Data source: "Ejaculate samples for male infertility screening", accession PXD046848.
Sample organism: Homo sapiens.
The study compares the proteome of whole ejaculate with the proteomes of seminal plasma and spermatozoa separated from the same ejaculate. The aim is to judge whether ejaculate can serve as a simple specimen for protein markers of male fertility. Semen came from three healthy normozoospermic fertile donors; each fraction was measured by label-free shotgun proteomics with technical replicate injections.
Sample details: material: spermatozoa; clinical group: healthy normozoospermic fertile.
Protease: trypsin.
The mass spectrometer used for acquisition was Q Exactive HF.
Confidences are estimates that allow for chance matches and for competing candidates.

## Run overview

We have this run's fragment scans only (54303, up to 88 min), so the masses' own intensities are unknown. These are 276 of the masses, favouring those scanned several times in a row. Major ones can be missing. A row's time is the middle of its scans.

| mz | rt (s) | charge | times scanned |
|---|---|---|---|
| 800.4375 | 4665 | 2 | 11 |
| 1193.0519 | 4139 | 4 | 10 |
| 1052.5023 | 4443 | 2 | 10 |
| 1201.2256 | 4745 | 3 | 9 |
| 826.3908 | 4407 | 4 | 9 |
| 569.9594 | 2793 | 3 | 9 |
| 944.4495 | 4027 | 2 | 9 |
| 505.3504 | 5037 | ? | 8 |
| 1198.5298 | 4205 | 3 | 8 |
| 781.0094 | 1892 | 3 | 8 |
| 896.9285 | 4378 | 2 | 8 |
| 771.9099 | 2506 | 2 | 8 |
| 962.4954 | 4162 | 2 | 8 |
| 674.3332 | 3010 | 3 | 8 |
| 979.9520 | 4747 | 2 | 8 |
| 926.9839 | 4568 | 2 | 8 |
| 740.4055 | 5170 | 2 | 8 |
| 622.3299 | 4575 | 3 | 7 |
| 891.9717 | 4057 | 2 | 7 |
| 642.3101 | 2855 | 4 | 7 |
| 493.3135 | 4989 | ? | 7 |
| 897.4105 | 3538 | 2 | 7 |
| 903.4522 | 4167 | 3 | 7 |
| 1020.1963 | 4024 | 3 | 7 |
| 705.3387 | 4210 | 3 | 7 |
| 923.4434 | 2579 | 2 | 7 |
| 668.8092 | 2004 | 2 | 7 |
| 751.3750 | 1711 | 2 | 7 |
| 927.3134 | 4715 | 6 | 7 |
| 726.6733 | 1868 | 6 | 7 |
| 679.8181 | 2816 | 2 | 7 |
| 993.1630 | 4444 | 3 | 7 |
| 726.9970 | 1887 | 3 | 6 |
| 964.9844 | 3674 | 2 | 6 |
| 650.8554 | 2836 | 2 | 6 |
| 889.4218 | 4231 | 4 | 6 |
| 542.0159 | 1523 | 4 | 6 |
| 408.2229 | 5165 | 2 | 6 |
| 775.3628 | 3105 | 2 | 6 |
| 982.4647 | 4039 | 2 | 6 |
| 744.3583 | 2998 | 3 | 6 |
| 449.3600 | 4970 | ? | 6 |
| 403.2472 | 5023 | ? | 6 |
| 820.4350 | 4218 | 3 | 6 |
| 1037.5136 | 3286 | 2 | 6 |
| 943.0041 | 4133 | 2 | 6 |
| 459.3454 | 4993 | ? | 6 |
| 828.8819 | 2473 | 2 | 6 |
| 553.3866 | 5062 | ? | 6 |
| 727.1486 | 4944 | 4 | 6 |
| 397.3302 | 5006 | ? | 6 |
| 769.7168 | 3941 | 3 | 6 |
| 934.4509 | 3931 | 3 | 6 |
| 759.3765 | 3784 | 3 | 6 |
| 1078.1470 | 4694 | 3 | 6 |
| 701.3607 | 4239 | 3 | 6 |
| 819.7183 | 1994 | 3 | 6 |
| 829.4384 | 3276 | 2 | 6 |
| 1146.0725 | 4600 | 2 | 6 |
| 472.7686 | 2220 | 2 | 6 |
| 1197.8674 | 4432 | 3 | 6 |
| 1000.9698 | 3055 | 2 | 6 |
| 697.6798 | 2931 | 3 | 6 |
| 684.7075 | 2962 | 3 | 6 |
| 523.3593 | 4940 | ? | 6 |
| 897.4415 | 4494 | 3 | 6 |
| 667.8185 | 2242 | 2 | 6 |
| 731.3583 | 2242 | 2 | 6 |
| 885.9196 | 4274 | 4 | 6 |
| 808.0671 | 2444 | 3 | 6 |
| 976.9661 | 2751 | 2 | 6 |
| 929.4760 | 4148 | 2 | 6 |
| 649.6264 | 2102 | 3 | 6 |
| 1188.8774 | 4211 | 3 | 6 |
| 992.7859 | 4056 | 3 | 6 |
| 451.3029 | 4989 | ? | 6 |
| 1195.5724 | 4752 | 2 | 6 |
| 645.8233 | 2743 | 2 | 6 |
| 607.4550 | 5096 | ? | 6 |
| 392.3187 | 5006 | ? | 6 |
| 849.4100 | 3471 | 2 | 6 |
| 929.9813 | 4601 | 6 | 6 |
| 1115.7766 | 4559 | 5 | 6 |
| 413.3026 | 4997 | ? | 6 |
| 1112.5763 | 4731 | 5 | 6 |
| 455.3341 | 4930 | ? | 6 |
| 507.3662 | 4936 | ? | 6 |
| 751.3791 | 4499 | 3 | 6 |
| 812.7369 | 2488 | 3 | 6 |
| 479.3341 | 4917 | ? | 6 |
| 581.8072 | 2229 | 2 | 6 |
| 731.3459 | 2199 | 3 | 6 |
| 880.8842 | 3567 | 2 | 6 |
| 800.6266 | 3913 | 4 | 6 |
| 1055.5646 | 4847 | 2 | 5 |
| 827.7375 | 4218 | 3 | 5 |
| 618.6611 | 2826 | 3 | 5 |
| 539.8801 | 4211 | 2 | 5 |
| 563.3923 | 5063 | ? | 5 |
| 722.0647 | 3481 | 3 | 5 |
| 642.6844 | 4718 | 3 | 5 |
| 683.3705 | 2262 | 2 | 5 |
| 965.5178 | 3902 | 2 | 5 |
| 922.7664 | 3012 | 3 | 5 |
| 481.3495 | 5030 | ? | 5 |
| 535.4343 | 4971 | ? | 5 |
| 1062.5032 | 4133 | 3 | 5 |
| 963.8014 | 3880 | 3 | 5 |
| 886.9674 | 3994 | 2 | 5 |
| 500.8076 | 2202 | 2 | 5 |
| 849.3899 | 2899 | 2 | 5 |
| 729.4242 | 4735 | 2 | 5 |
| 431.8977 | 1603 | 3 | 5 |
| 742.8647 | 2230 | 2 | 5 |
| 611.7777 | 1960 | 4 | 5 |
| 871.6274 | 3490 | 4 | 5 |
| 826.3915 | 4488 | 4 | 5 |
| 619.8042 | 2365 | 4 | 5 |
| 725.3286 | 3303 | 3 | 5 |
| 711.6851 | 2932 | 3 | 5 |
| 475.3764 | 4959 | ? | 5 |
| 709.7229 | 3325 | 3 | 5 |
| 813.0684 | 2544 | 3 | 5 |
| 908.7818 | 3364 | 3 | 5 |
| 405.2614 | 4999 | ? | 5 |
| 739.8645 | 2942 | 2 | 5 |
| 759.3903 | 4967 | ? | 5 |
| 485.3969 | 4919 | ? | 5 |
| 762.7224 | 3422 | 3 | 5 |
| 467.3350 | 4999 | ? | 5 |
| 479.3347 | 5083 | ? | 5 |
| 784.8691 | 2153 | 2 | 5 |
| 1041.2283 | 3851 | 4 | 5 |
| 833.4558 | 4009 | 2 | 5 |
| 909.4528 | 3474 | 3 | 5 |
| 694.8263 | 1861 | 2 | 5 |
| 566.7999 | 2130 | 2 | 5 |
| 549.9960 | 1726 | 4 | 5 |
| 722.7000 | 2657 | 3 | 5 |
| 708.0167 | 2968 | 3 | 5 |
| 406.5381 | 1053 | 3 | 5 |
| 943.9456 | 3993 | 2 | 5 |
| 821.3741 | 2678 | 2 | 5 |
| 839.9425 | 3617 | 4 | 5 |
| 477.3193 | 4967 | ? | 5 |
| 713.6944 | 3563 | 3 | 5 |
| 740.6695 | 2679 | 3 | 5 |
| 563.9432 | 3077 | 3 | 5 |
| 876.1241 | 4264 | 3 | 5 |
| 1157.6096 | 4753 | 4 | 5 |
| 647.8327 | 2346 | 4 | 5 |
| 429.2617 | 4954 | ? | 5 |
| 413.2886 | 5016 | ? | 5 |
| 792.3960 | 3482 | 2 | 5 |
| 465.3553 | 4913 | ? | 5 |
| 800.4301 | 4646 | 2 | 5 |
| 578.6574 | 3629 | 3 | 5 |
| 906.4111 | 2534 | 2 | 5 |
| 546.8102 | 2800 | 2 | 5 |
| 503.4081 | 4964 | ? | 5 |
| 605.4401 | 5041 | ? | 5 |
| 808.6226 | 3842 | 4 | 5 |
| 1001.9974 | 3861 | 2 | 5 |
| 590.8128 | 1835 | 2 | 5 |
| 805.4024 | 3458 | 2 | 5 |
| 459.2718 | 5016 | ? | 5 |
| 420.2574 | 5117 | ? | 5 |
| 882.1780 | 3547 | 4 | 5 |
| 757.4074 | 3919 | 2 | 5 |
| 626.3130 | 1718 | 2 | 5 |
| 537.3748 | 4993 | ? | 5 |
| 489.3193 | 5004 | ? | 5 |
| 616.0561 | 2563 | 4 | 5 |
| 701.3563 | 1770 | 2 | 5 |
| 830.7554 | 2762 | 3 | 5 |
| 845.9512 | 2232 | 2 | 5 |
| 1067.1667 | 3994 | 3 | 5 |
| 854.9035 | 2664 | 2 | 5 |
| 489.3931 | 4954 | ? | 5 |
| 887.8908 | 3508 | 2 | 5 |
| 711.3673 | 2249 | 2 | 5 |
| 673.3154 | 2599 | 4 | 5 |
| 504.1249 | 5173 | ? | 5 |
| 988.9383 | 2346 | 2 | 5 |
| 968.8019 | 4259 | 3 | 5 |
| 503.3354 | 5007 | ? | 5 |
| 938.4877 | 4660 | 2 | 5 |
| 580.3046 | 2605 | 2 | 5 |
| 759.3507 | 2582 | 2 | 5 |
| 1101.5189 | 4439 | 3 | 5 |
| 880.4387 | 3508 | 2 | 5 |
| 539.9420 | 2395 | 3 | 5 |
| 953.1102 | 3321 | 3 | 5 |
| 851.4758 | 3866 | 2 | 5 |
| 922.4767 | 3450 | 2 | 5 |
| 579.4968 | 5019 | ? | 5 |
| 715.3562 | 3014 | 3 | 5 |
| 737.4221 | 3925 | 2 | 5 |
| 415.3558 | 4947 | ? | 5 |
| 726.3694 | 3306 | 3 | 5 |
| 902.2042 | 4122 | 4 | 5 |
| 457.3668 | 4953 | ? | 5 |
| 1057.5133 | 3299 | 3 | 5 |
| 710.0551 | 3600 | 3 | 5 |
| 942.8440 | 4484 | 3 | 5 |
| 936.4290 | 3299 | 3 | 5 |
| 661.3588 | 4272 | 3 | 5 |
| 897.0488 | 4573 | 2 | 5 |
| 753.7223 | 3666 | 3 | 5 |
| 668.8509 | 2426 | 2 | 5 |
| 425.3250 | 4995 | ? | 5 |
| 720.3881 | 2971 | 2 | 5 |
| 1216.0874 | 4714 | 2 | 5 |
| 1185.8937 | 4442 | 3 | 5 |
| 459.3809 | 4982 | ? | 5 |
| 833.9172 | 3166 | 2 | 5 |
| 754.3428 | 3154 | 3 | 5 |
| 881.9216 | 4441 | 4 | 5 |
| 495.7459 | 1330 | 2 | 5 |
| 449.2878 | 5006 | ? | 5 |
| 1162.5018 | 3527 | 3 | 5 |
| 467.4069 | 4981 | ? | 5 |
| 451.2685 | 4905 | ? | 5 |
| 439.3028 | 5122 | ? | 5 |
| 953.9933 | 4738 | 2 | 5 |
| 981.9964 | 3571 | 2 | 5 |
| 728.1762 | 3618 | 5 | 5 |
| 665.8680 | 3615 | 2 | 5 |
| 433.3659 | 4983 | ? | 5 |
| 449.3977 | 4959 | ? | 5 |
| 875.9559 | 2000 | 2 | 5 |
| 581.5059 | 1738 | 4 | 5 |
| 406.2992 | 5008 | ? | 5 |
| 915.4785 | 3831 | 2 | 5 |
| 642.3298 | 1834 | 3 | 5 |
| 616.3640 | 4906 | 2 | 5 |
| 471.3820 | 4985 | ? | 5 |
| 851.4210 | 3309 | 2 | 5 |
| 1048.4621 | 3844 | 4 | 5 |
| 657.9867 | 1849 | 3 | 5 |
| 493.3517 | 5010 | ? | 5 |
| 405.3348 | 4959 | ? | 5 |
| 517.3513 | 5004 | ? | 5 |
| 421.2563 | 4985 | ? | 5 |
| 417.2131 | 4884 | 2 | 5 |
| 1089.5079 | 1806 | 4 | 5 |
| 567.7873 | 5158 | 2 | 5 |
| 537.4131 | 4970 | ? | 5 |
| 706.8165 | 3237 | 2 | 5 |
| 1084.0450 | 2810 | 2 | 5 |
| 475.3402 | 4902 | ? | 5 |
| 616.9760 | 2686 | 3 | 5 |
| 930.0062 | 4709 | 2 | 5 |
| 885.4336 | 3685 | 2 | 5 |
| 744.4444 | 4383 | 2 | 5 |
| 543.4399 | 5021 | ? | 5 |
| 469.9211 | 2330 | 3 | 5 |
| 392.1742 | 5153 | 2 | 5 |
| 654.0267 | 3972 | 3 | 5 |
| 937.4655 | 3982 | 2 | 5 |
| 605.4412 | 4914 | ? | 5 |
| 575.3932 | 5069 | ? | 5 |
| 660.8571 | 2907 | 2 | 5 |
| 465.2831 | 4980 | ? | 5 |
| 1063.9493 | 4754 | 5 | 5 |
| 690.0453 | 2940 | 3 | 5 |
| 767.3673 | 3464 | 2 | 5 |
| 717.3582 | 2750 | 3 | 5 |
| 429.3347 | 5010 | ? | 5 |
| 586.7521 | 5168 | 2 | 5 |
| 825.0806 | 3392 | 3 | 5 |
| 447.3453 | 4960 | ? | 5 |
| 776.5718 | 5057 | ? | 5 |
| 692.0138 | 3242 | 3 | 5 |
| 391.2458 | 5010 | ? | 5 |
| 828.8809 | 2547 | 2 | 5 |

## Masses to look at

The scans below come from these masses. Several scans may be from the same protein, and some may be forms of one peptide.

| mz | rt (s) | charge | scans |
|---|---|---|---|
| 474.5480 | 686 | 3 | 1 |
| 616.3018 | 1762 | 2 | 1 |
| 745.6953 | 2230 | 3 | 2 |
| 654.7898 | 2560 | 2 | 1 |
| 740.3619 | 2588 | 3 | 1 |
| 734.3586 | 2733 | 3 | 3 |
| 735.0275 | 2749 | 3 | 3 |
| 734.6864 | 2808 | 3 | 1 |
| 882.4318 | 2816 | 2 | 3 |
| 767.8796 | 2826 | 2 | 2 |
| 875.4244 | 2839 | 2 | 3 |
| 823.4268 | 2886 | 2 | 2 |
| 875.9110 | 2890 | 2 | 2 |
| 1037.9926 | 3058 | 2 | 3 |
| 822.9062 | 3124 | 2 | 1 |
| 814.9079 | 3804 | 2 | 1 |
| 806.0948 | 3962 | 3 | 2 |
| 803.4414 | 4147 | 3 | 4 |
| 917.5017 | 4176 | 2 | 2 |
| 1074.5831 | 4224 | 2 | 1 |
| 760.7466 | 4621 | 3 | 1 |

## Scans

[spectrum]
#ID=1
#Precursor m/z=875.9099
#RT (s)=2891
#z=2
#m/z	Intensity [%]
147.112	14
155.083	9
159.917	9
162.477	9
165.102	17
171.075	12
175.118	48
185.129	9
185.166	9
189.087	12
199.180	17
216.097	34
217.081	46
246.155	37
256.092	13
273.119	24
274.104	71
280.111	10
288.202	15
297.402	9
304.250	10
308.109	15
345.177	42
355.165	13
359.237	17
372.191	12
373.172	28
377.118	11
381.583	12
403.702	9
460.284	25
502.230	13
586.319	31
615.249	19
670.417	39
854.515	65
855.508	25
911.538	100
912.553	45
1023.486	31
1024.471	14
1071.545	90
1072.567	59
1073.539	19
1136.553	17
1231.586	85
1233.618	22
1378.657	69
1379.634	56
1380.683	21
Rank 1: SQ[Deamidated]GVFC[Carbamidomethyl]C[Carbamidomethyl]GPSPLTAIR - 98%
From: Protein-glutamine gamma-glutamyltransferase 4 (TGM4, P49221)
What each peak is: 911.538 y9, 1071.545 y10, 1231.586 y11, 274.104 b3, 1378.657 y12, 854.515 y8, 175.118 y1, 217.081 b2, 345.177 a4, 670.417 y6, 373.172 b4, 460.284 y4, 359.237 y3, 288.202 y2, 502.230 b5-H2O, 355.165 b4-H2O, 256.092 b3-H2O, 189.087 a2, 185.129 AI internal

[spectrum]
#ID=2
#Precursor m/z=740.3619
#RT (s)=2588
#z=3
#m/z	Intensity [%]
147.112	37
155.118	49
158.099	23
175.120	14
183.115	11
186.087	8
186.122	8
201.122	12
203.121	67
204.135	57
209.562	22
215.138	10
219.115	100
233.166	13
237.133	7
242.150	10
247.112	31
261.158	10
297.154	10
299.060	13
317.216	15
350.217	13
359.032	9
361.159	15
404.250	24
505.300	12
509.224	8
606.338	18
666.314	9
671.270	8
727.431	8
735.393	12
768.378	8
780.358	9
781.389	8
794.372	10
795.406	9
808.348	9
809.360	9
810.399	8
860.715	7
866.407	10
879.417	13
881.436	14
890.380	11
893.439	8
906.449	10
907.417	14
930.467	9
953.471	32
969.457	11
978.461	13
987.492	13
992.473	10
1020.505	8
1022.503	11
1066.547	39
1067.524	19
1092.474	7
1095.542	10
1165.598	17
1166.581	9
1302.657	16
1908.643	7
Rank 1: M[Oxidation]VNGQEELHVISMETTSIGK - 99%
From: Protein-glutamine gamma-glutamyltransferase 4 (TGM4, P49221)
What each peak is: 219.115 a2, 204.135 y2, 1066.547 y10, 147.112 y1, 953.471 y9, 247.112 b2, 404.250 y4, 606.338 y6, 1165.598 y11, 1302.657 y12, 317.216 y3, 361.159 b3, 350.217 LHV internal, 978.461 y18-NH3^2, 201.122 IS internal, 505.300 y5, 735.393 y7, 183.115 b2-CH4SO, 297.154 b3-CH4SO, 186.122 y2-H2O, 186.087 GQ internal, 237.133 HV internal

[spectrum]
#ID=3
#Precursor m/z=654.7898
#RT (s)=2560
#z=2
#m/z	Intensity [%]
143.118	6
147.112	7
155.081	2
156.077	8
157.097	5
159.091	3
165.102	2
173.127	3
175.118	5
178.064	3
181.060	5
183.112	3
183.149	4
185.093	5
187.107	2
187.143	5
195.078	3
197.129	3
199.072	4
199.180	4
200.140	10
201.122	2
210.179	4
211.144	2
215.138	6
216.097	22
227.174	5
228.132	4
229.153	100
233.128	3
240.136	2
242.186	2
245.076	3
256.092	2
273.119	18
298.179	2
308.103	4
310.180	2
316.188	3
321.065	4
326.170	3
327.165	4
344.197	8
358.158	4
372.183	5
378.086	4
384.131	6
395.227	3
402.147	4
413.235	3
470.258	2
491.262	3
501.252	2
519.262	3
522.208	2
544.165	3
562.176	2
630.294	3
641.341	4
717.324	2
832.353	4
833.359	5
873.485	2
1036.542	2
Rank 1: SQGVFC[Carbamidomethyl]C[Carbamidomethyl]GPSPL - 99%
From: Protein-glutamine gamma-glutamyltransferase 4 (TGM4, P49221)
What each peak is: 229.153 y2, 216.097 b2, 273.119 b3, 157.097 GV internal, 185.093 PS internal, 372.183 b4, 308.103 FC[Carbamidomethyl] internal, 378.086 C[Carbamidomethyl]C[Carbamidomethyl]G internal, 199.072 b2-NH3, 321.065 C[Carbamidomethyl]C[Carbamidomethyl] internal, 630.294 y6, 519.262 b5, 316.188 y3, 491.262 a5, 413.235 y4, 395.227 y4-H2O, 298.179 y3-H2O, 256.092 b3-NH3, 211.144 y2-H2O, 155.081 GP internal, 470.258 y5, 501.252 b5-H2O

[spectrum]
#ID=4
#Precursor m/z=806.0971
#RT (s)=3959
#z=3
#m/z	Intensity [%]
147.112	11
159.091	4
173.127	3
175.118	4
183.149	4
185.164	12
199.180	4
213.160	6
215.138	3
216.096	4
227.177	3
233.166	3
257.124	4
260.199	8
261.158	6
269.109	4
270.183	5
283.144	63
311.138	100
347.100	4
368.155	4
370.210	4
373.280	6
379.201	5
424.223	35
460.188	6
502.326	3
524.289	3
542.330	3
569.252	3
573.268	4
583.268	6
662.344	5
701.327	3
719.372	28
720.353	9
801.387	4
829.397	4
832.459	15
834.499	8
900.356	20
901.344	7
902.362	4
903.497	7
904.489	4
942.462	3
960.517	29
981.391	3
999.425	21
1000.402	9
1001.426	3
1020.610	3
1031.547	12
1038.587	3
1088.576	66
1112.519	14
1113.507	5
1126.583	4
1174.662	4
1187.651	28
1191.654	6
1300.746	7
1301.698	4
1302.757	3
Rank 1: HMSVQSDDVLLGNSVNFTVILK - 90%
From: Protein-glutamine gamma-glutamyltransferase 4 (TGM4, P49221)
What each peak is: 999.425 b9, 900.356 b8, 1112.519 b10, 147.112 y1, 834.499 y7, 260.199 y2, 1191.654 y11, 373.280 y3, 583.268 b5, 269.109 b2, 1126.583 b21-H2O^2, 1174.662 y11-NH3, 1020.610 y9, 981.391 b9-H2O

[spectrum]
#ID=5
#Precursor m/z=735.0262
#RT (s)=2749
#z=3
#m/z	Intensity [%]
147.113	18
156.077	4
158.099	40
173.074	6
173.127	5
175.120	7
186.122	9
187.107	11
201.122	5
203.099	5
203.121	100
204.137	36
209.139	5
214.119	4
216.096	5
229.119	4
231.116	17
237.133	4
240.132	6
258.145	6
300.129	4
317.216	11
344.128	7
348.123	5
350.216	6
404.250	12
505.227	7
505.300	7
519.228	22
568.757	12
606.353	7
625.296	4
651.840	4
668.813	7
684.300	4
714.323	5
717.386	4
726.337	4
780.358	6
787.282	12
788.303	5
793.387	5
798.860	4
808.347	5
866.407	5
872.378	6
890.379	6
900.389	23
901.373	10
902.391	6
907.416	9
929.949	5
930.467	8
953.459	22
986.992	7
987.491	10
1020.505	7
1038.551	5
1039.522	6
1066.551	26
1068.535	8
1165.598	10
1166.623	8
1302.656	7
Compared with scan 2, this peptide measures about 16.01 Da lighter. Recurring here: scan 2's y2, y3, y4, y5, y9, y10, y11 and y12.
Rank 1: MVNGQEELHVISMETTSIGK - 99%
From: Protein-glutamine gamma-glutamyltransferase 4 (TGM4, P49221)
What each peak is: 203.121 a2, 204.137 y2, 1066.551 y10, 953.459 y9, 147.113 y1, 231.116 b2, 404.250 y4, 187.107 y2-NH3, 317.216 y3, 987.491 y18^2 iso1, 1165.598 y11, 186.122 y2-H2O, 606.353 y6, 1302.656 y12, 505.300 y5, 986.992 y18^2, 350.216 LHV internal, 258.145 SIG internal, 240.132 SIG-H2O internal, 173.127 IS-CO internal, 929.949 y17^2, 348.123 SME internal, 209.139 HV-CO internal, 201.122 IS internal, 726.337 b13-NH3^2, 214.119 VN internal, 237.133 HV internal, 651.840 y12^2, 717.386 y7-H2O, 300.129 NGQ internal

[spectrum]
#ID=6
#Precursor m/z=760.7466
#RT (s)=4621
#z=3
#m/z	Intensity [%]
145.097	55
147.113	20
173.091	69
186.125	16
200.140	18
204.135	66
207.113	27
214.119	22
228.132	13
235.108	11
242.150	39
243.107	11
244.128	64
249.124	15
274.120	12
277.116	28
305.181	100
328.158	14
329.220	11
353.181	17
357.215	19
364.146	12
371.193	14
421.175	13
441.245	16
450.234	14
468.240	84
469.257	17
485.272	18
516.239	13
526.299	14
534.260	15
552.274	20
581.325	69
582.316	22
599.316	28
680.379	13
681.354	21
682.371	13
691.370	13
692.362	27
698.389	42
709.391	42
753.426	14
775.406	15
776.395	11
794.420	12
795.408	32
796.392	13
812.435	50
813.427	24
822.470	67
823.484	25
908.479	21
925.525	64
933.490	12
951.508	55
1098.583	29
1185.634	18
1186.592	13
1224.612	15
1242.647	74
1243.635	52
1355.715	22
Rank 1: TAALQNVNILGSFELQLYTGK - 99%
From: Protein-glutamine gamma-glutamyltransferase 4 (TGM4, P49221)
What each peak is: 305.181 y3, 468.240 y4, 1242.647 y11, 173.091 b2, 581.325 y5, 822.470 y7, 204.135 y2, 244.128 b3, 925.525 b9, 951.508 y8, 145.097 a2, 812.435 b8, 709.391 y6, 698.389 b7, 242.150 LQ internal, 795.408 b8-NH3, 1098.583 y9, 599.316 b6, 277.116 FE internal, 692.362 y6-NH3, 207.113 SF-CO internal, 214.119 NV internal, 1355.715 y12, 681.354 b7-NH3, 908.479 b9-NH3, 147.113 y1, 357.215 b4, 485.272 b5, 1185.634 y10, 200.140 NI-CO internal, 353.181 ELQ-H2O internal, 441.245 NVNI internal, 186.125 y2-H2O, 1224.612 y11-H2O, 249.124 FE-CO internal, 371.193 ELQ internal, 450.234 y4-H2O, 691.370 y6-H2O, 680.379 b7-H2O, 421.175 GSFE internal, 228.132 NI internal, 794.420 b8-H2O, 933.490 y8-H2O, 235.108 SF internal, 329.220 a4, 243.107 QN internal

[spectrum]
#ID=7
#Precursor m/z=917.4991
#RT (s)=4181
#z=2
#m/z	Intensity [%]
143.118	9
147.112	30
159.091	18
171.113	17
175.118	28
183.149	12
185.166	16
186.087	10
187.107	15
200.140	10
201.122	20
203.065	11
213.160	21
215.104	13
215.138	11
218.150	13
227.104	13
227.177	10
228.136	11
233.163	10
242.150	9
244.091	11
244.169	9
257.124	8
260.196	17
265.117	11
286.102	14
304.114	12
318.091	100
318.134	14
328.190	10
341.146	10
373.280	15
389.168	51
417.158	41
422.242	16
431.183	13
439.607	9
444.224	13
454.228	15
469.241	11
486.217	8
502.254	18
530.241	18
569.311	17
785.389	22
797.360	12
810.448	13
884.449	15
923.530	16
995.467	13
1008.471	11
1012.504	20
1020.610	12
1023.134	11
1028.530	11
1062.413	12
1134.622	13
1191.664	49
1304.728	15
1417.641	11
Compared with scan 4, the neutral mass is about 582.29 Da lighter. The peaks in common include that scan's y1, y2, y3, y9 and y11. Moved by the same mass: that scan's b10 to 530.241 (b5 here).
Rank 1: SDDVLLGNSVNFTVILK - 99%
From: Protein-glutamine gamma-glutamyltransferase 4 (TGM4, P49221)
What each peak is: 318.091 b3, 1191.664 y11, 417.158 b4, 147.112 y1, 530.241 b5, 260.196 y2, 1304.728 y12, 373.280 y3, 797.360 b8-NH3, 1020.610 y9, 203.065 b2

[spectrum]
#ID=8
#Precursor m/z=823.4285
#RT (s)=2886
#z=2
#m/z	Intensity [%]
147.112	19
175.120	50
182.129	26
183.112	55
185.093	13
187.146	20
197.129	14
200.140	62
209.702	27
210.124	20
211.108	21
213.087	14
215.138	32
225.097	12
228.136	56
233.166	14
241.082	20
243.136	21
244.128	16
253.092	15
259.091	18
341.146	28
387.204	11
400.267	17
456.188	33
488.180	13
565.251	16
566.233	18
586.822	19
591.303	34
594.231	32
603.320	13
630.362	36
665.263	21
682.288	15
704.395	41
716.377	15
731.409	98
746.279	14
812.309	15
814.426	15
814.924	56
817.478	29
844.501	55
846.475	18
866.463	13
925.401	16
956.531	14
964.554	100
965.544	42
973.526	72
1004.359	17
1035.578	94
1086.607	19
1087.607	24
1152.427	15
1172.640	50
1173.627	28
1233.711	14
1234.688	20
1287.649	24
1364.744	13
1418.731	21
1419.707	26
Rank 1: QVMDHAFLLLSSER - 90%
From: Protein-glutamine gamma-glutamyltransferase 4 (TGM4, P49221)
What each peak is: 964.554 y8, 1035.578 y9, 200.140 a2, 814.924 parent-NH3^2, 228.136 b2, 175.120 y1, 1172.640 y10, 704.395 y6, 591.303 y5, 456.188 b4-H2O, 594.231 b5-NH3, 817.478 y7, 1287.649 y11, 1418.731 y12, 211.108 b2-NH3, 665.263 b6-NH3, 210.124 b2-H2O, 586.822 y10^2, 253.092 DH internal, 814.426 parent-H2O^2, 682.288 b6, 225.097 DH-CO internal

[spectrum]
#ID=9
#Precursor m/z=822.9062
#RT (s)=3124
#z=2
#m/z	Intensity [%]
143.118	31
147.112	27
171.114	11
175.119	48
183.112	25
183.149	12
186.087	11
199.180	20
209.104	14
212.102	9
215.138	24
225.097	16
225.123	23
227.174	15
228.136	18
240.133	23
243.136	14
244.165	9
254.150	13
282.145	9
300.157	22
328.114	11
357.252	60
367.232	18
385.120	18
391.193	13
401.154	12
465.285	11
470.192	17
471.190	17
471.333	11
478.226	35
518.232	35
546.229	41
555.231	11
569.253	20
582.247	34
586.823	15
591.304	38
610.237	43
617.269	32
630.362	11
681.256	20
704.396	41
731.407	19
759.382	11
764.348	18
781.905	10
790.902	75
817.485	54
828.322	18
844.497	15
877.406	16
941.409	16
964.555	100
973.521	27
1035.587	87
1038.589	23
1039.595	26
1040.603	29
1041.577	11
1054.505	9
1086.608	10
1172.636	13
Against scan 8, this peptide measures about 1.04 Da lighter. Recurring here: that scan's y1, y5, y6, y7, y8, y9, y10 and y10^2. Moved by the same mass: scan 8's b6 to 681.256.
Rank 1: [Gln->pyro-Glu]-QVM[Oxidation]DHAFLLLSSER - 99%
From: Protein-glutamine gamma-glutamyltransferase 4 (TGM4, P49221)
What each peak is: 964.555 y8, 1035.587 y9, 790.902 parent-CH4SO^2, 817.485 y7, 175.119 y1, 610.237 b5, 704.396 y6, 546.229 b5-CH4SO, 591.304 y5, 478.226 y4, 617.269 b6-CH4SO, 183.112 a2, 681.256 b6, 828.322 b7, 941.409 b8, 586.823 y10^2, 391.193 y3, 1172.636 y10, 1054.505 b9

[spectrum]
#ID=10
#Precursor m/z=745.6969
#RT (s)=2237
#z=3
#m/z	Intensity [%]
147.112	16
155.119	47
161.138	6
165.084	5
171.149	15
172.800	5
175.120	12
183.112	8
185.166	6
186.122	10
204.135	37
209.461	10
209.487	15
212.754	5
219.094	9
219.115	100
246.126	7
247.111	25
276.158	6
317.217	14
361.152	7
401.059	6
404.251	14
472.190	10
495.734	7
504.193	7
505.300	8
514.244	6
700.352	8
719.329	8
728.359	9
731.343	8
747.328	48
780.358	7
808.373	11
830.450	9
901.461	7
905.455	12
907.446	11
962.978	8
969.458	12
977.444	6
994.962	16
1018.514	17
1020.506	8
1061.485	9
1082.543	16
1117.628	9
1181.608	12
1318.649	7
Compared with scan 2, the neutral mass is about 16.01 Da heavier. The peaks in common include scan 2's b2, b3, y1, y2, y3, y4 and y5. Moved by the same mass: that scan's y9 to 969.458, y10 to 1082.543, y11 to 1181.608, y12 to 1318.649.
Rank 1: M[Oxidation]VNGQEELHVISM[Oxidation]ETTSIGK - 90%
From: Protein-glutamine gamma-glutamyltransferase 4 (TGM4, P49221)
What each peak is: 219.115 a2, 204.135 y2, 247.111 b2, 1082.543 y10, 147.112 y1, 317.217 y3, 404.251 y4, 1181.608 y11, 969.458 y9, 905.455 y9-CH4SO, 186.122 y2-H2O, 505.300 y5, 183.112 b2-CH4SO, 361.152 b3, 1318.649 y12

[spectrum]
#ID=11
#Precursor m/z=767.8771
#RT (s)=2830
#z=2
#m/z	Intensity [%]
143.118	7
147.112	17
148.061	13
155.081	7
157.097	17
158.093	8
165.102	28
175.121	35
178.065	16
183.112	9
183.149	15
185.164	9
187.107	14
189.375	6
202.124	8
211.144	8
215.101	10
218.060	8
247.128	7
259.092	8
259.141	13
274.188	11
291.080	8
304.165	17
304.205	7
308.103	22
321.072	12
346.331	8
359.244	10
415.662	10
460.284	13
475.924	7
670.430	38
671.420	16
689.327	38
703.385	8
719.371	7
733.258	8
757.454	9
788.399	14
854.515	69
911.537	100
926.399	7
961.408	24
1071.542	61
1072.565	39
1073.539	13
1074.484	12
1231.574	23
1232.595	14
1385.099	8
Compared with scan 1, the neutral mass is about 216.07 Da lighter. Shared peaks include that scan's y1, y3, y4, y6, y8, y9, y10 and y11.
Rank 1: GVFC[Carbamidomethyl]C[Carbamidomethyl]GPSPLTAIR - 99%
From: Protein-glutamine gamma-glutamyltransferase 4 (TGM4, P49221)
What each peak is: 911.537 y9, 854.515 y8, 1071.542 y10, 670.430 y6, 175.121 y1, 1231.574 y11, 308.103 FC[Carbamidomethyl] internal, 304.165 b3, 157.097 b2, 183.149 PL-CO internal, 460.284 y4, 359.244 y3, 757.454 y7, 218.060 C[Carbamidomethyl]G internal, 158.093 y1-NH3, 211.144 PL internal, 155.081 GP internal

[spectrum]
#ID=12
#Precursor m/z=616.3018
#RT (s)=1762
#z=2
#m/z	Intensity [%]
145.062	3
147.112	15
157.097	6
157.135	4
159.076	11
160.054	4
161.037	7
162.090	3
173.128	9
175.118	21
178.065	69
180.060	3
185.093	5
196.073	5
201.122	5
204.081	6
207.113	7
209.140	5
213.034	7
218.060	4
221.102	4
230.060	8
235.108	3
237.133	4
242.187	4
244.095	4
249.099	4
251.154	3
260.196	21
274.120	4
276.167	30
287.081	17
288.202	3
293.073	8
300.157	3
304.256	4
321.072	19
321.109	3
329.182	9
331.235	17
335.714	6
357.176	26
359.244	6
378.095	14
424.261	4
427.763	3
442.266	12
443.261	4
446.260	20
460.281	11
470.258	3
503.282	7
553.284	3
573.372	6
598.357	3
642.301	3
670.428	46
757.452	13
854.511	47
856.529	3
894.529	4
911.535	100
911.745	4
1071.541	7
Against scan 11, this peptide measures about 303.15 Da lighter. The peaks in common include scan 11's y1, y3, y4, y6, y7, y8, y9 and y10.
Rank 1: C[Carbamidomethyl]C[Carbamidomethyl]GPSPLTAIR - 99%
From: Protein-glutamine gamma-glutamyltransferase 4 (TGM4, P49221)
What each peak is: 911.535 y9, 854.511 y8, 670.428 y6, 175.118 y1, 321.072 b2, 378.095 b3, 757.452 y7, 460.281 y4, 293.073 a2, 1071.541 y10, 335.714 y6^2, 573.372 y5, 157.097 PS-CO internal, 359.244 y3, 185.093 PS internal, 218.060 C[Carbamidomethyl]G internal, 443.261 y4-NH3, 288.202 y2, 427.763 y8^2

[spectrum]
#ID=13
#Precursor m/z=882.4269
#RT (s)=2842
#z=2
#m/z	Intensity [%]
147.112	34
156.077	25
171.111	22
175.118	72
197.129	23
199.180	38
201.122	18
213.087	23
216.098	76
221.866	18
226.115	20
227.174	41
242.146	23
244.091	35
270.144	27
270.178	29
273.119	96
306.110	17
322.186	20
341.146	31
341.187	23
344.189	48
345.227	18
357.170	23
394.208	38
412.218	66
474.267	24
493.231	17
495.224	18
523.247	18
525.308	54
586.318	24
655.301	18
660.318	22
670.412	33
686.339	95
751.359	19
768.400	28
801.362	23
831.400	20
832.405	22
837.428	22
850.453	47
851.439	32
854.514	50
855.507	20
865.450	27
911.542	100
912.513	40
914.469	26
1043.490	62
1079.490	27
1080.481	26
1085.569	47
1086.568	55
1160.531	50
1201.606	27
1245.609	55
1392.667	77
Relative to scan 1, this peptide measures about 13.03 Da heavier. The peaks in common include scan 1's y1, y6, y8 and y9.
Rank 1: SQGVFC[Carbamidomethyl]C[Propionamide]GPSPLTAIR - 90%
From: Protein-glutamine gamma-glutamyltransferase 4 (TGM4, P49221)
What each peak is: 911.542 y9, 273.119 b3, 1392.667 y12, 216.098 b2, 175.118 y1, 1086.568 y10 iso1, 1245.609 y11, 854.514 y8, 1085.569 y10, 670.412 y6

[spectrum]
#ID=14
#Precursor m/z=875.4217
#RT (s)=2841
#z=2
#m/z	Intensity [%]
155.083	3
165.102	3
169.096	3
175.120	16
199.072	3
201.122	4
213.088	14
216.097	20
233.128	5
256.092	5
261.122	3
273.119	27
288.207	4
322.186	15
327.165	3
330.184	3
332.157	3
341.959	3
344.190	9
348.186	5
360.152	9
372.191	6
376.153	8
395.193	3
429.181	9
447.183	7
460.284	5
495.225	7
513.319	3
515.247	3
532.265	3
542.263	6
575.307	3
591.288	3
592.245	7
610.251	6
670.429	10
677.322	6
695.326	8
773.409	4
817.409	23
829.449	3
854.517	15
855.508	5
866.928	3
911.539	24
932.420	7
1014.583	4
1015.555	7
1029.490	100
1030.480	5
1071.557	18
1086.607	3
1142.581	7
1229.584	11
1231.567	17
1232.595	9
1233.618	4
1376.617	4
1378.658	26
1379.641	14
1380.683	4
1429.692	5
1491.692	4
Against scan 1, this peptide measures about 0.98 Da lighter. Recurring here: scan 1's y1, y2, y4, y6, y8, y9, y10 and y12. Moved by the same mass: scan 1's b4 to 372.191.
Rank 1: SQGVFC[Carbamidomethyl]C[Carbamidomethyl]GPSPLTAIR - 99%
From: Protein-glutamine gamma-glutamyltransferase 4 (TGM4, P49221)
What each peak is: 273.119 b3, 1378.658 y12, 911.539 y9, 216.097 b2, 1071.557 y10, 175.120 y1, 854.517 y8, 670.429 y6, 372.191 b4, 256.092 b3-NH3, 460.284 y4, 288.207 y2, 866.928 parent-NH3^2, 199.072 b2-NH3

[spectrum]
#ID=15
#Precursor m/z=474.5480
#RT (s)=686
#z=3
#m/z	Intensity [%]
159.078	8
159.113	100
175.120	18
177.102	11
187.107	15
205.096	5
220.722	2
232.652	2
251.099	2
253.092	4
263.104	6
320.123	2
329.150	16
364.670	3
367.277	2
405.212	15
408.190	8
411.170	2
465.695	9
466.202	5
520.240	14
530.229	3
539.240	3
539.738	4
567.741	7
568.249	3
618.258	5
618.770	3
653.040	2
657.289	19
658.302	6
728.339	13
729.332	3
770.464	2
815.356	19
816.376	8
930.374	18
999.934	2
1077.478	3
Rank 1: SVTGFDSAHDTER - 99%
From: Protein-glutamine gamma-glutamyltransferase 4 (TGM4, P49221)
What each peak is: 159.113 a2, 657.289 y5, 815.356 y7, 930.374 y8, 175.120 y1, 329.150 y5^2, 187.107 b2, 405.212 y3, 520.240 y4, 728.339 y6, 177.102 GF-CO internal, 465.695 y8^2, 159.078 TG internal, 408.190 y7^2, 567.741 y10^2, 263.104 FD internal, 618.258 y11^2, 205.096 GF internal, 253.092 HD internal, 539.738 y9^2 iso1, 364.670 y6^2, 1077.478 y9, 530.229 y9-H2O^2, 539.240 y9^2, 320.123 GFD internal

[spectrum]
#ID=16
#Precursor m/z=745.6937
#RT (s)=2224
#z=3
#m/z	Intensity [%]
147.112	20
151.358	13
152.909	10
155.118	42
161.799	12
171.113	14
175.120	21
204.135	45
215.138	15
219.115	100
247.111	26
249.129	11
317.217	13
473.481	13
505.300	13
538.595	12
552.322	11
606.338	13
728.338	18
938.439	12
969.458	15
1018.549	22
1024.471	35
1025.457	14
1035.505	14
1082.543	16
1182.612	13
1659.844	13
Same precursor as scan 10 and at about the same time. Shared peaks include scan 10's b2, y1, y2, y3, y5, y9 and y10.
Rank 1: M[Oxidation]VNGQEELHVISM[Oxidation]ETTSIGK - 90%
From: Protein-glutamine gamma-glutamyltransferase 4 (TGM4, P49221)
What each peak is: 219.115 a2, 204.135 y2, 247.111 b2, 1018.549 y10-CH4SO, 147.112 y1, 1082.543 y10, 969.458 y9, 1035.505 y19-H2O^2, 171.113 IG internal, 317.217 y3, 606.338 y6, 505.300 y5

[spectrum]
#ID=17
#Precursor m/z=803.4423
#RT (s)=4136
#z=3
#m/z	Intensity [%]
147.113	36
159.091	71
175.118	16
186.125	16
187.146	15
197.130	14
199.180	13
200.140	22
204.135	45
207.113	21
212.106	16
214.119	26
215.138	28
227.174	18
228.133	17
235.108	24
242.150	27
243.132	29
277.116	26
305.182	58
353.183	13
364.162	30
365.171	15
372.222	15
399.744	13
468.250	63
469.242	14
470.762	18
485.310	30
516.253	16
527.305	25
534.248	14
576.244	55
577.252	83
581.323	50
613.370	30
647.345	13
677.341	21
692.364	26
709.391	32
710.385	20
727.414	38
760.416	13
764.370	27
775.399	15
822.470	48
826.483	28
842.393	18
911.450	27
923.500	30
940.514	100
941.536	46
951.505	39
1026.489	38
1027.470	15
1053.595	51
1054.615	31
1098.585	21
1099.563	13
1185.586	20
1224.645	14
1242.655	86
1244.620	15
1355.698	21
Relative to scan 6, the neutral mass is about 128.09 Da heavier. Shared peaks include that scan's y4, y5, y6, y7, y8, y9, y11 and y12. Moved by the same mass: that scan's b3 to 372.222 (b4 here), b4 to 485.310 (b5 here), b5 to 613.370 (b6 here), b6 to 727.414 (b7 here), b7 to 826.483 (b8 here).
Rank 1: KTAALQNVNILGSFELQLYTGK - 99%
From: Protein-glutamine gamma-glutamyltransferase 4 (TGM4, P49221)
What each peak is: 940.514 b9, 1242.655 y11, 468.250 y4, 305.182 y3, 1053.595 b10, 581.323 y5, 822.470 y7, 204.135 y2, 951.505 y8, 727.414 b7, 147.113 y1, 709.391 y6, 923.500 b9-NH3, 613.370 b6, 485.310 b5, 243.132 EL internal, 215.138 EL-CO internal, 826.483 b8, 242.150 LQ internal, 214.119 NV internal, 692.364 y6-NH3, 277.116 FE internal, 527.305 b10^2, 235.108 SF internal, 200.140 NI-CO internal, 1355.698 y12, 1098.585 y9, 207.113 SF-CO internal, 710.385 b7-NH3, 470.762 b9^2, 227.174 IL internal, 228.133 NI internal, 186.125 y2-H2O, 372.222 b4, 1224.645 y11-H2O, 199.180 IL-CO internal

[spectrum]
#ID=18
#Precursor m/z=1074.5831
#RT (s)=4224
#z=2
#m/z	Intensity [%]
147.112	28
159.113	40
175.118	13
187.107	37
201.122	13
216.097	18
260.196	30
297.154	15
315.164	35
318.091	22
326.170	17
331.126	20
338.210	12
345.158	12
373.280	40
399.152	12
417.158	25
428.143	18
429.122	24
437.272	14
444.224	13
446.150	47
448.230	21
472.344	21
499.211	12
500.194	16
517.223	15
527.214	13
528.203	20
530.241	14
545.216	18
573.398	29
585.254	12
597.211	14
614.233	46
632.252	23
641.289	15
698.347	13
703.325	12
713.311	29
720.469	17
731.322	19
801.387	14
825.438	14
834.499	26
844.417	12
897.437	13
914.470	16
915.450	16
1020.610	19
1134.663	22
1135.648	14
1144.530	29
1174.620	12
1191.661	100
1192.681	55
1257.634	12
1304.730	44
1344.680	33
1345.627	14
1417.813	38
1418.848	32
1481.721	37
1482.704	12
Compared with scan 4, this peptide measures about 268.12 Da lighter. Recurring here: scan 4's y1, y2, y3, y7, y9 and y11. Moved by the same mass: that scan's b8 to 632.252 (b6 here), b9 to 731.322 (b7 here), b10 to 844.417 (b8 here).
Rank 1: SVQSDDVLLGNSVNFTVILK - 99%
From: Protein-glutamine gamma-glutamyltransferase 4 (TGM4, P49221)
What each peak is: 1191.661 y11, 446.150 QSDD internal, 614.233 b6-H2O, 159.113 a2, 373.280 y3, 1417.813 y13, 187.107 b2, 315.164 b3, 260.196 y2, 713.311 b7-H2O, 573.398 y5, 147.112 y1, 834.499 y7, 417.158 SDDV internal, 632.252 b6, 318.091 SDD internal, 1134.663 y10, 472.344 y4, 331.126 QSD internal, 731.322 b7, 1020.610 y9, 216.097 QS internal, 720.469 y6, 500.194 b5-NH3, 517.223 b5, 297.154 b3-H2O, 201.122 TV internal, 499.211 b5-H2O, 844.417 b8, 703.325 a7

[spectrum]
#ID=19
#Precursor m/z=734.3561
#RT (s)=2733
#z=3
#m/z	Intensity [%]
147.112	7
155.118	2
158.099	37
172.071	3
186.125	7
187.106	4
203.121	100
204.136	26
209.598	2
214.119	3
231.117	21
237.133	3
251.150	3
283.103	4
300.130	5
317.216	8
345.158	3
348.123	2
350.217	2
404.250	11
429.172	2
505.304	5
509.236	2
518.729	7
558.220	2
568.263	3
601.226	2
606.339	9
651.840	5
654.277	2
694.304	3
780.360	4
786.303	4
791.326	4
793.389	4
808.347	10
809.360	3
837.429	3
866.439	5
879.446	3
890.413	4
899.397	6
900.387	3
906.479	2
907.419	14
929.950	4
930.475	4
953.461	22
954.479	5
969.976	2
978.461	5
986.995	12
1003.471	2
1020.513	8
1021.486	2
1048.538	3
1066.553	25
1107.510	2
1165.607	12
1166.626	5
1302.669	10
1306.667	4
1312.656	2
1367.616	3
Rank 1: not identified

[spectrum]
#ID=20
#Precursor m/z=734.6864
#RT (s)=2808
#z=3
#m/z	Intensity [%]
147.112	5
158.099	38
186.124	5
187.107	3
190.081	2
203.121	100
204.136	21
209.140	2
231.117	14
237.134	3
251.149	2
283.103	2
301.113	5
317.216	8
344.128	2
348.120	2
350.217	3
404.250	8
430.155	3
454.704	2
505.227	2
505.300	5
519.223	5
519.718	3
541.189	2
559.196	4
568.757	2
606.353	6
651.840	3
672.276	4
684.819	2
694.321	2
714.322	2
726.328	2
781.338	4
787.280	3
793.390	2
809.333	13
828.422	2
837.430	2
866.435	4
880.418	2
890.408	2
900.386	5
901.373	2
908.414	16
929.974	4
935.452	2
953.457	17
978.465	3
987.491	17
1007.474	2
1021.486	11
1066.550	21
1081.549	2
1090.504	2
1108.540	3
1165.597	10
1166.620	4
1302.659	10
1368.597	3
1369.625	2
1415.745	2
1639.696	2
Against scan 2, this peptide measures about 17.03 Da lighter. Shared peaks include that scan's y2, y3, y4, y5, y9, y10, y11 and y12. Shifted by that mass: scan 2's b3 to 344.128.
Rank 1: M[Oxidation]VN[Ammonia-loss]GQEELHVISMETTSIGK - 75%; another sequence or form - 25%
From: Protein-glutamine gamma-glutamyltransferase 4 (TGM4, P49221), if the peptide is right
What each peak is: 1066.550 y10, 204.136 y2, 953.457 y9, 1165.597 y11, 1302.659 y12, 404.250 y4, 317.216 y3, 606.353 y6, 900.386 b8, 519.223 b9^2, 147.112 y1, 186.124 y2-H2O, 505.300 y5, 866.435 y8, 929.974 y17^2, 651.840 y12^2, 187.107 y2-NH3, 978.465 y18^2, 350.217 LHV internal, 787.280 b7, 1415.745 y13, 837.430 y15^2, 348.120 SME internal, 568.757 b10^2, 828.422 y15-H2O^2, 283.103 N[Ammonia-loss]GQ internal, 935.452 y9-H2O, 344.128 b3

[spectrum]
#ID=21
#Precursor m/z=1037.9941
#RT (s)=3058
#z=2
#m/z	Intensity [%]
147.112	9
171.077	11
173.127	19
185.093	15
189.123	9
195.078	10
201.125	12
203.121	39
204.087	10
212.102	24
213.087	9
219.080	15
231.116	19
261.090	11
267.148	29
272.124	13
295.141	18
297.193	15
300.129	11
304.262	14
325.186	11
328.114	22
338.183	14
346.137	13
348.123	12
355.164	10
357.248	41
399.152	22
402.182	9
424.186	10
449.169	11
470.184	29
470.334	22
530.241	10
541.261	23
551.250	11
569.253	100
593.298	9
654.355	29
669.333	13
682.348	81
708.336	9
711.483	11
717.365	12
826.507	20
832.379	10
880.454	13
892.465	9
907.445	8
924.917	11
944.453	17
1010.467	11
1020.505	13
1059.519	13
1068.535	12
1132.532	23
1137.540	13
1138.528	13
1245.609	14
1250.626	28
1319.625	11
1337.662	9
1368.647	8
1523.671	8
Rank 1: MVNGQEELHVISMETTSIG - 90%
From: Protein-glutamine gamma-glutamyltransferase 4 (TGM4, P49221)
What each peak is: 203.121 a2, 1250.626 b11, 231.116 b2, 1137.540 b10, 669.333 b12^2, 530.241 b5, 189.123 y2, 1337.662 b12, 402.182 b4

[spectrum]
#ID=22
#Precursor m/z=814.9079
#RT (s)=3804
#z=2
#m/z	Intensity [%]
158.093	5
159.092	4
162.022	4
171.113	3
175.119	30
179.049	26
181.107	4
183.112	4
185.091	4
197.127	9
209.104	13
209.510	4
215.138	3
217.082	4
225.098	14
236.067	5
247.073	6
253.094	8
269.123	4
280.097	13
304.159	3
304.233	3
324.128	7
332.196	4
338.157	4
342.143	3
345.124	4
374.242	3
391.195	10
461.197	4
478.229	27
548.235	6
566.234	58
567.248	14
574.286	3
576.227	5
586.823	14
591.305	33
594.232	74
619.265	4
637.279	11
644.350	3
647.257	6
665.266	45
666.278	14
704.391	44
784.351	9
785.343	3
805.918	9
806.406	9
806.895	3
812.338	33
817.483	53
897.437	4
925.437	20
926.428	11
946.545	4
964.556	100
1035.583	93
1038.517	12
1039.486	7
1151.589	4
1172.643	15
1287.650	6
Relative to scan 9, this peptide measures about 16.00 Da lighter. The peaks in common include that scan's y4, y5, y6, y7, y8, y9, y10 and y10^2. Moved by the same mass: that scan's b5 to 594.232, b6 to 665.266, b7 to 812.338, b9 to 1038.517.
Rank 1: [Gln->pyro-Glu]-QVMDHAFLLLSSER - 99%
From: Protein-glutamine gamma-glutamyltransferase 4 (TGM4, P49221)
What each peak is: 964.556 y8, 1035.583 y9, 594.232 b5, 566.234 a5, 817.483 y7, 665.266 b6, 704.391 y6, 591.305 y5, 812.338 b7, 175.119 y1, 478.229 y4, 925.437 b8, 1172.643 y10, 586.823 y10^2, 225.098 DH-CO internal, 209.104 HA internal, 1038.517 b9, 637.279 a6, 391.195 y3, 805.918 parent-H2O^2, 806.406 parent-NH3^2, 253.094 DH internal, 324.128 DHA internal, 647.257 b6-H2O, 247.073 MD internal, 1287.650 y11, 576.227 b5-H2O, 158.093 y1-NH3, 183.112 a2, 461.197 y4-NH3, 1151.589 b10, 181.107 HA-CO internal, 946.545 y8-H2O, 332.196 AFL internal, 217.082 SE internal, 342.143 b3, 304.159 y2, 574.286 y5-NH3, 644.350 y11^2, 374.242 FLL internal

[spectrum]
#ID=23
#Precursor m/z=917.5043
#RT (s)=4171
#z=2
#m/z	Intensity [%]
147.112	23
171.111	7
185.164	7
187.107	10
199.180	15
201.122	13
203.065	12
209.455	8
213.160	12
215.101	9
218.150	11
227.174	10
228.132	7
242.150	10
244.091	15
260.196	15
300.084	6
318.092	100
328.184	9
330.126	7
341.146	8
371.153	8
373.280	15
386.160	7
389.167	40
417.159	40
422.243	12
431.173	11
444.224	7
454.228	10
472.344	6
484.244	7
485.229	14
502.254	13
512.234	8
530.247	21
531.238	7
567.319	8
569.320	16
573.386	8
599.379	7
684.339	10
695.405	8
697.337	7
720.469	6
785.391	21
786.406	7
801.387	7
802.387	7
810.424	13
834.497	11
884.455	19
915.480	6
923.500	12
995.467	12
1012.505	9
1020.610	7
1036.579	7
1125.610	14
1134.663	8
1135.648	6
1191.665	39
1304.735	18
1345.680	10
The same precursor as scan 7 and at about the same time. Recurring here: scan 7's b4, b5, y1, y2, y3, y9, y11 and y12.
Rank 1: SDDVLLGNSVNFTVILK - 99%
From: Protein-glutamine gamma-glutamyltransferase 4 (TGM4, P49221)
What each peak is: 318.092 b3, 389.167 a4, 417.159 b4, 1191.665 y11, 147.112 y1, 530.247 b5, 1304.735 y12, 373.280 y3, 260.196 y2, 199.180 LL-CO internal, 201.122 TV internal, 203.065 b2, 213.160 VL internal, 834.497 y7, 227.174 LL internal, 187.107 SV internal, 215.101 DV internal, 328.184 DVL internal, 1134.663 y10, 573.386 y5, 512.234 b5-H2O, 1020.610 y9, 330.126 DDV internal, 171.111 LG internal, 185.164 VL-CO internal, 472.344 y4, 300.084 b3-H2O, 720.469 y6

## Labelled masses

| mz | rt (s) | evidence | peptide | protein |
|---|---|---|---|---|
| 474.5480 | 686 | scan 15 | SVTGFDSAHDTER | TGM4 |
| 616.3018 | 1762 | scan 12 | C[Carbamidomethyl]C[Carbamidomethyl]GPSPLTAIR | TGM4 |
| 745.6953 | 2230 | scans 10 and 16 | M[Oxidation]VNGQEELHVISM[Oxidation]ETTSIGK | TGM4 |
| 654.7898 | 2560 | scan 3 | SQGVFC[Carbamidomethyl]C[Carbamidomethyl]GPSPL | TGM4 |
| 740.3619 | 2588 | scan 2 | M[Oxidation]VNGQEELHVISMETTSIGK | TGM4 |
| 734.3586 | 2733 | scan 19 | unlabelled | - |
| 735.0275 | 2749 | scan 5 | MVNGQEELHVISMETTSIGK | TGM4 |
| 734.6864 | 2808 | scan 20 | M[Oxidation]VN[Ammonia-loss]GQEELHVISMETTSIGK (uncertain) | TGM4, if the peptide is right |
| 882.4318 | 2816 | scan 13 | SQGVFC[Carbamidomethyl]C[Propionamide]GPSPLTAIR | TGM4 |
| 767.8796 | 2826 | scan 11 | GVFC[Carbamidomethyl]C[Carbamidomethyl]GPSPLTAIR | TGM4 |
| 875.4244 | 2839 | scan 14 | SQGVFC[Carbamidomethyl]C[Carbamidomethyl]GPSPLTAIR | TGM4 |
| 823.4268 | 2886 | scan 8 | QVMDHAFLLLSSER | TGM4 |
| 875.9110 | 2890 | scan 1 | SQ[Deamidated]GVFC[Carbamidomethyl]C[Carbamidomethyl]GPSPLTAIR | TGM4 |
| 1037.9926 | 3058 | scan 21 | MVNGQEELHVISMETTSIG | TGM4 |
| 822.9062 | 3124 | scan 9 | [Gln->pyro-Glu]-QVM[Oxidation]DHAFLLLSSER | TGM4 |
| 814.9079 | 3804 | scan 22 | [Gln->pyro-Glu]-QVMDHAFLLLSSER | TGM4 |
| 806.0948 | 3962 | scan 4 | HMSVQSDDVLLGNSVNFTVILK | TGM4 |
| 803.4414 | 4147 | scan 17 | KTAALQNVNILGSFELQLYTGK | TGM4 |
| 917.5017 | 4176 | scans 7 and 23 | SDDVLLGNSVNFTVILK | TGM4 |
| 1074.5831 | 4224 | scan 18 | SVQSDDVLLGNSVNFTVILK | TGM4 |
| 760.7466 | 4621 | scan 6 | TAALQNVNILGSFELQLYTGK | TGM4 |

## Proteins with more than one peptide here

- Scans 1, 2, 3, 4, 5, 6, 7, 8, 9, 10, 11, 12, 13, 14, 15, 16, 17, 18, 21, 22 and 23: 13 peptides of Protein-glutamine gamma-glutamyltransferase 4 (TGM4, P49221). These scans cover residues 288-300, 357-372, 400-419, 449-462, 474-495 and 497-518 of its 684 residues. Scan 20 may belong here too.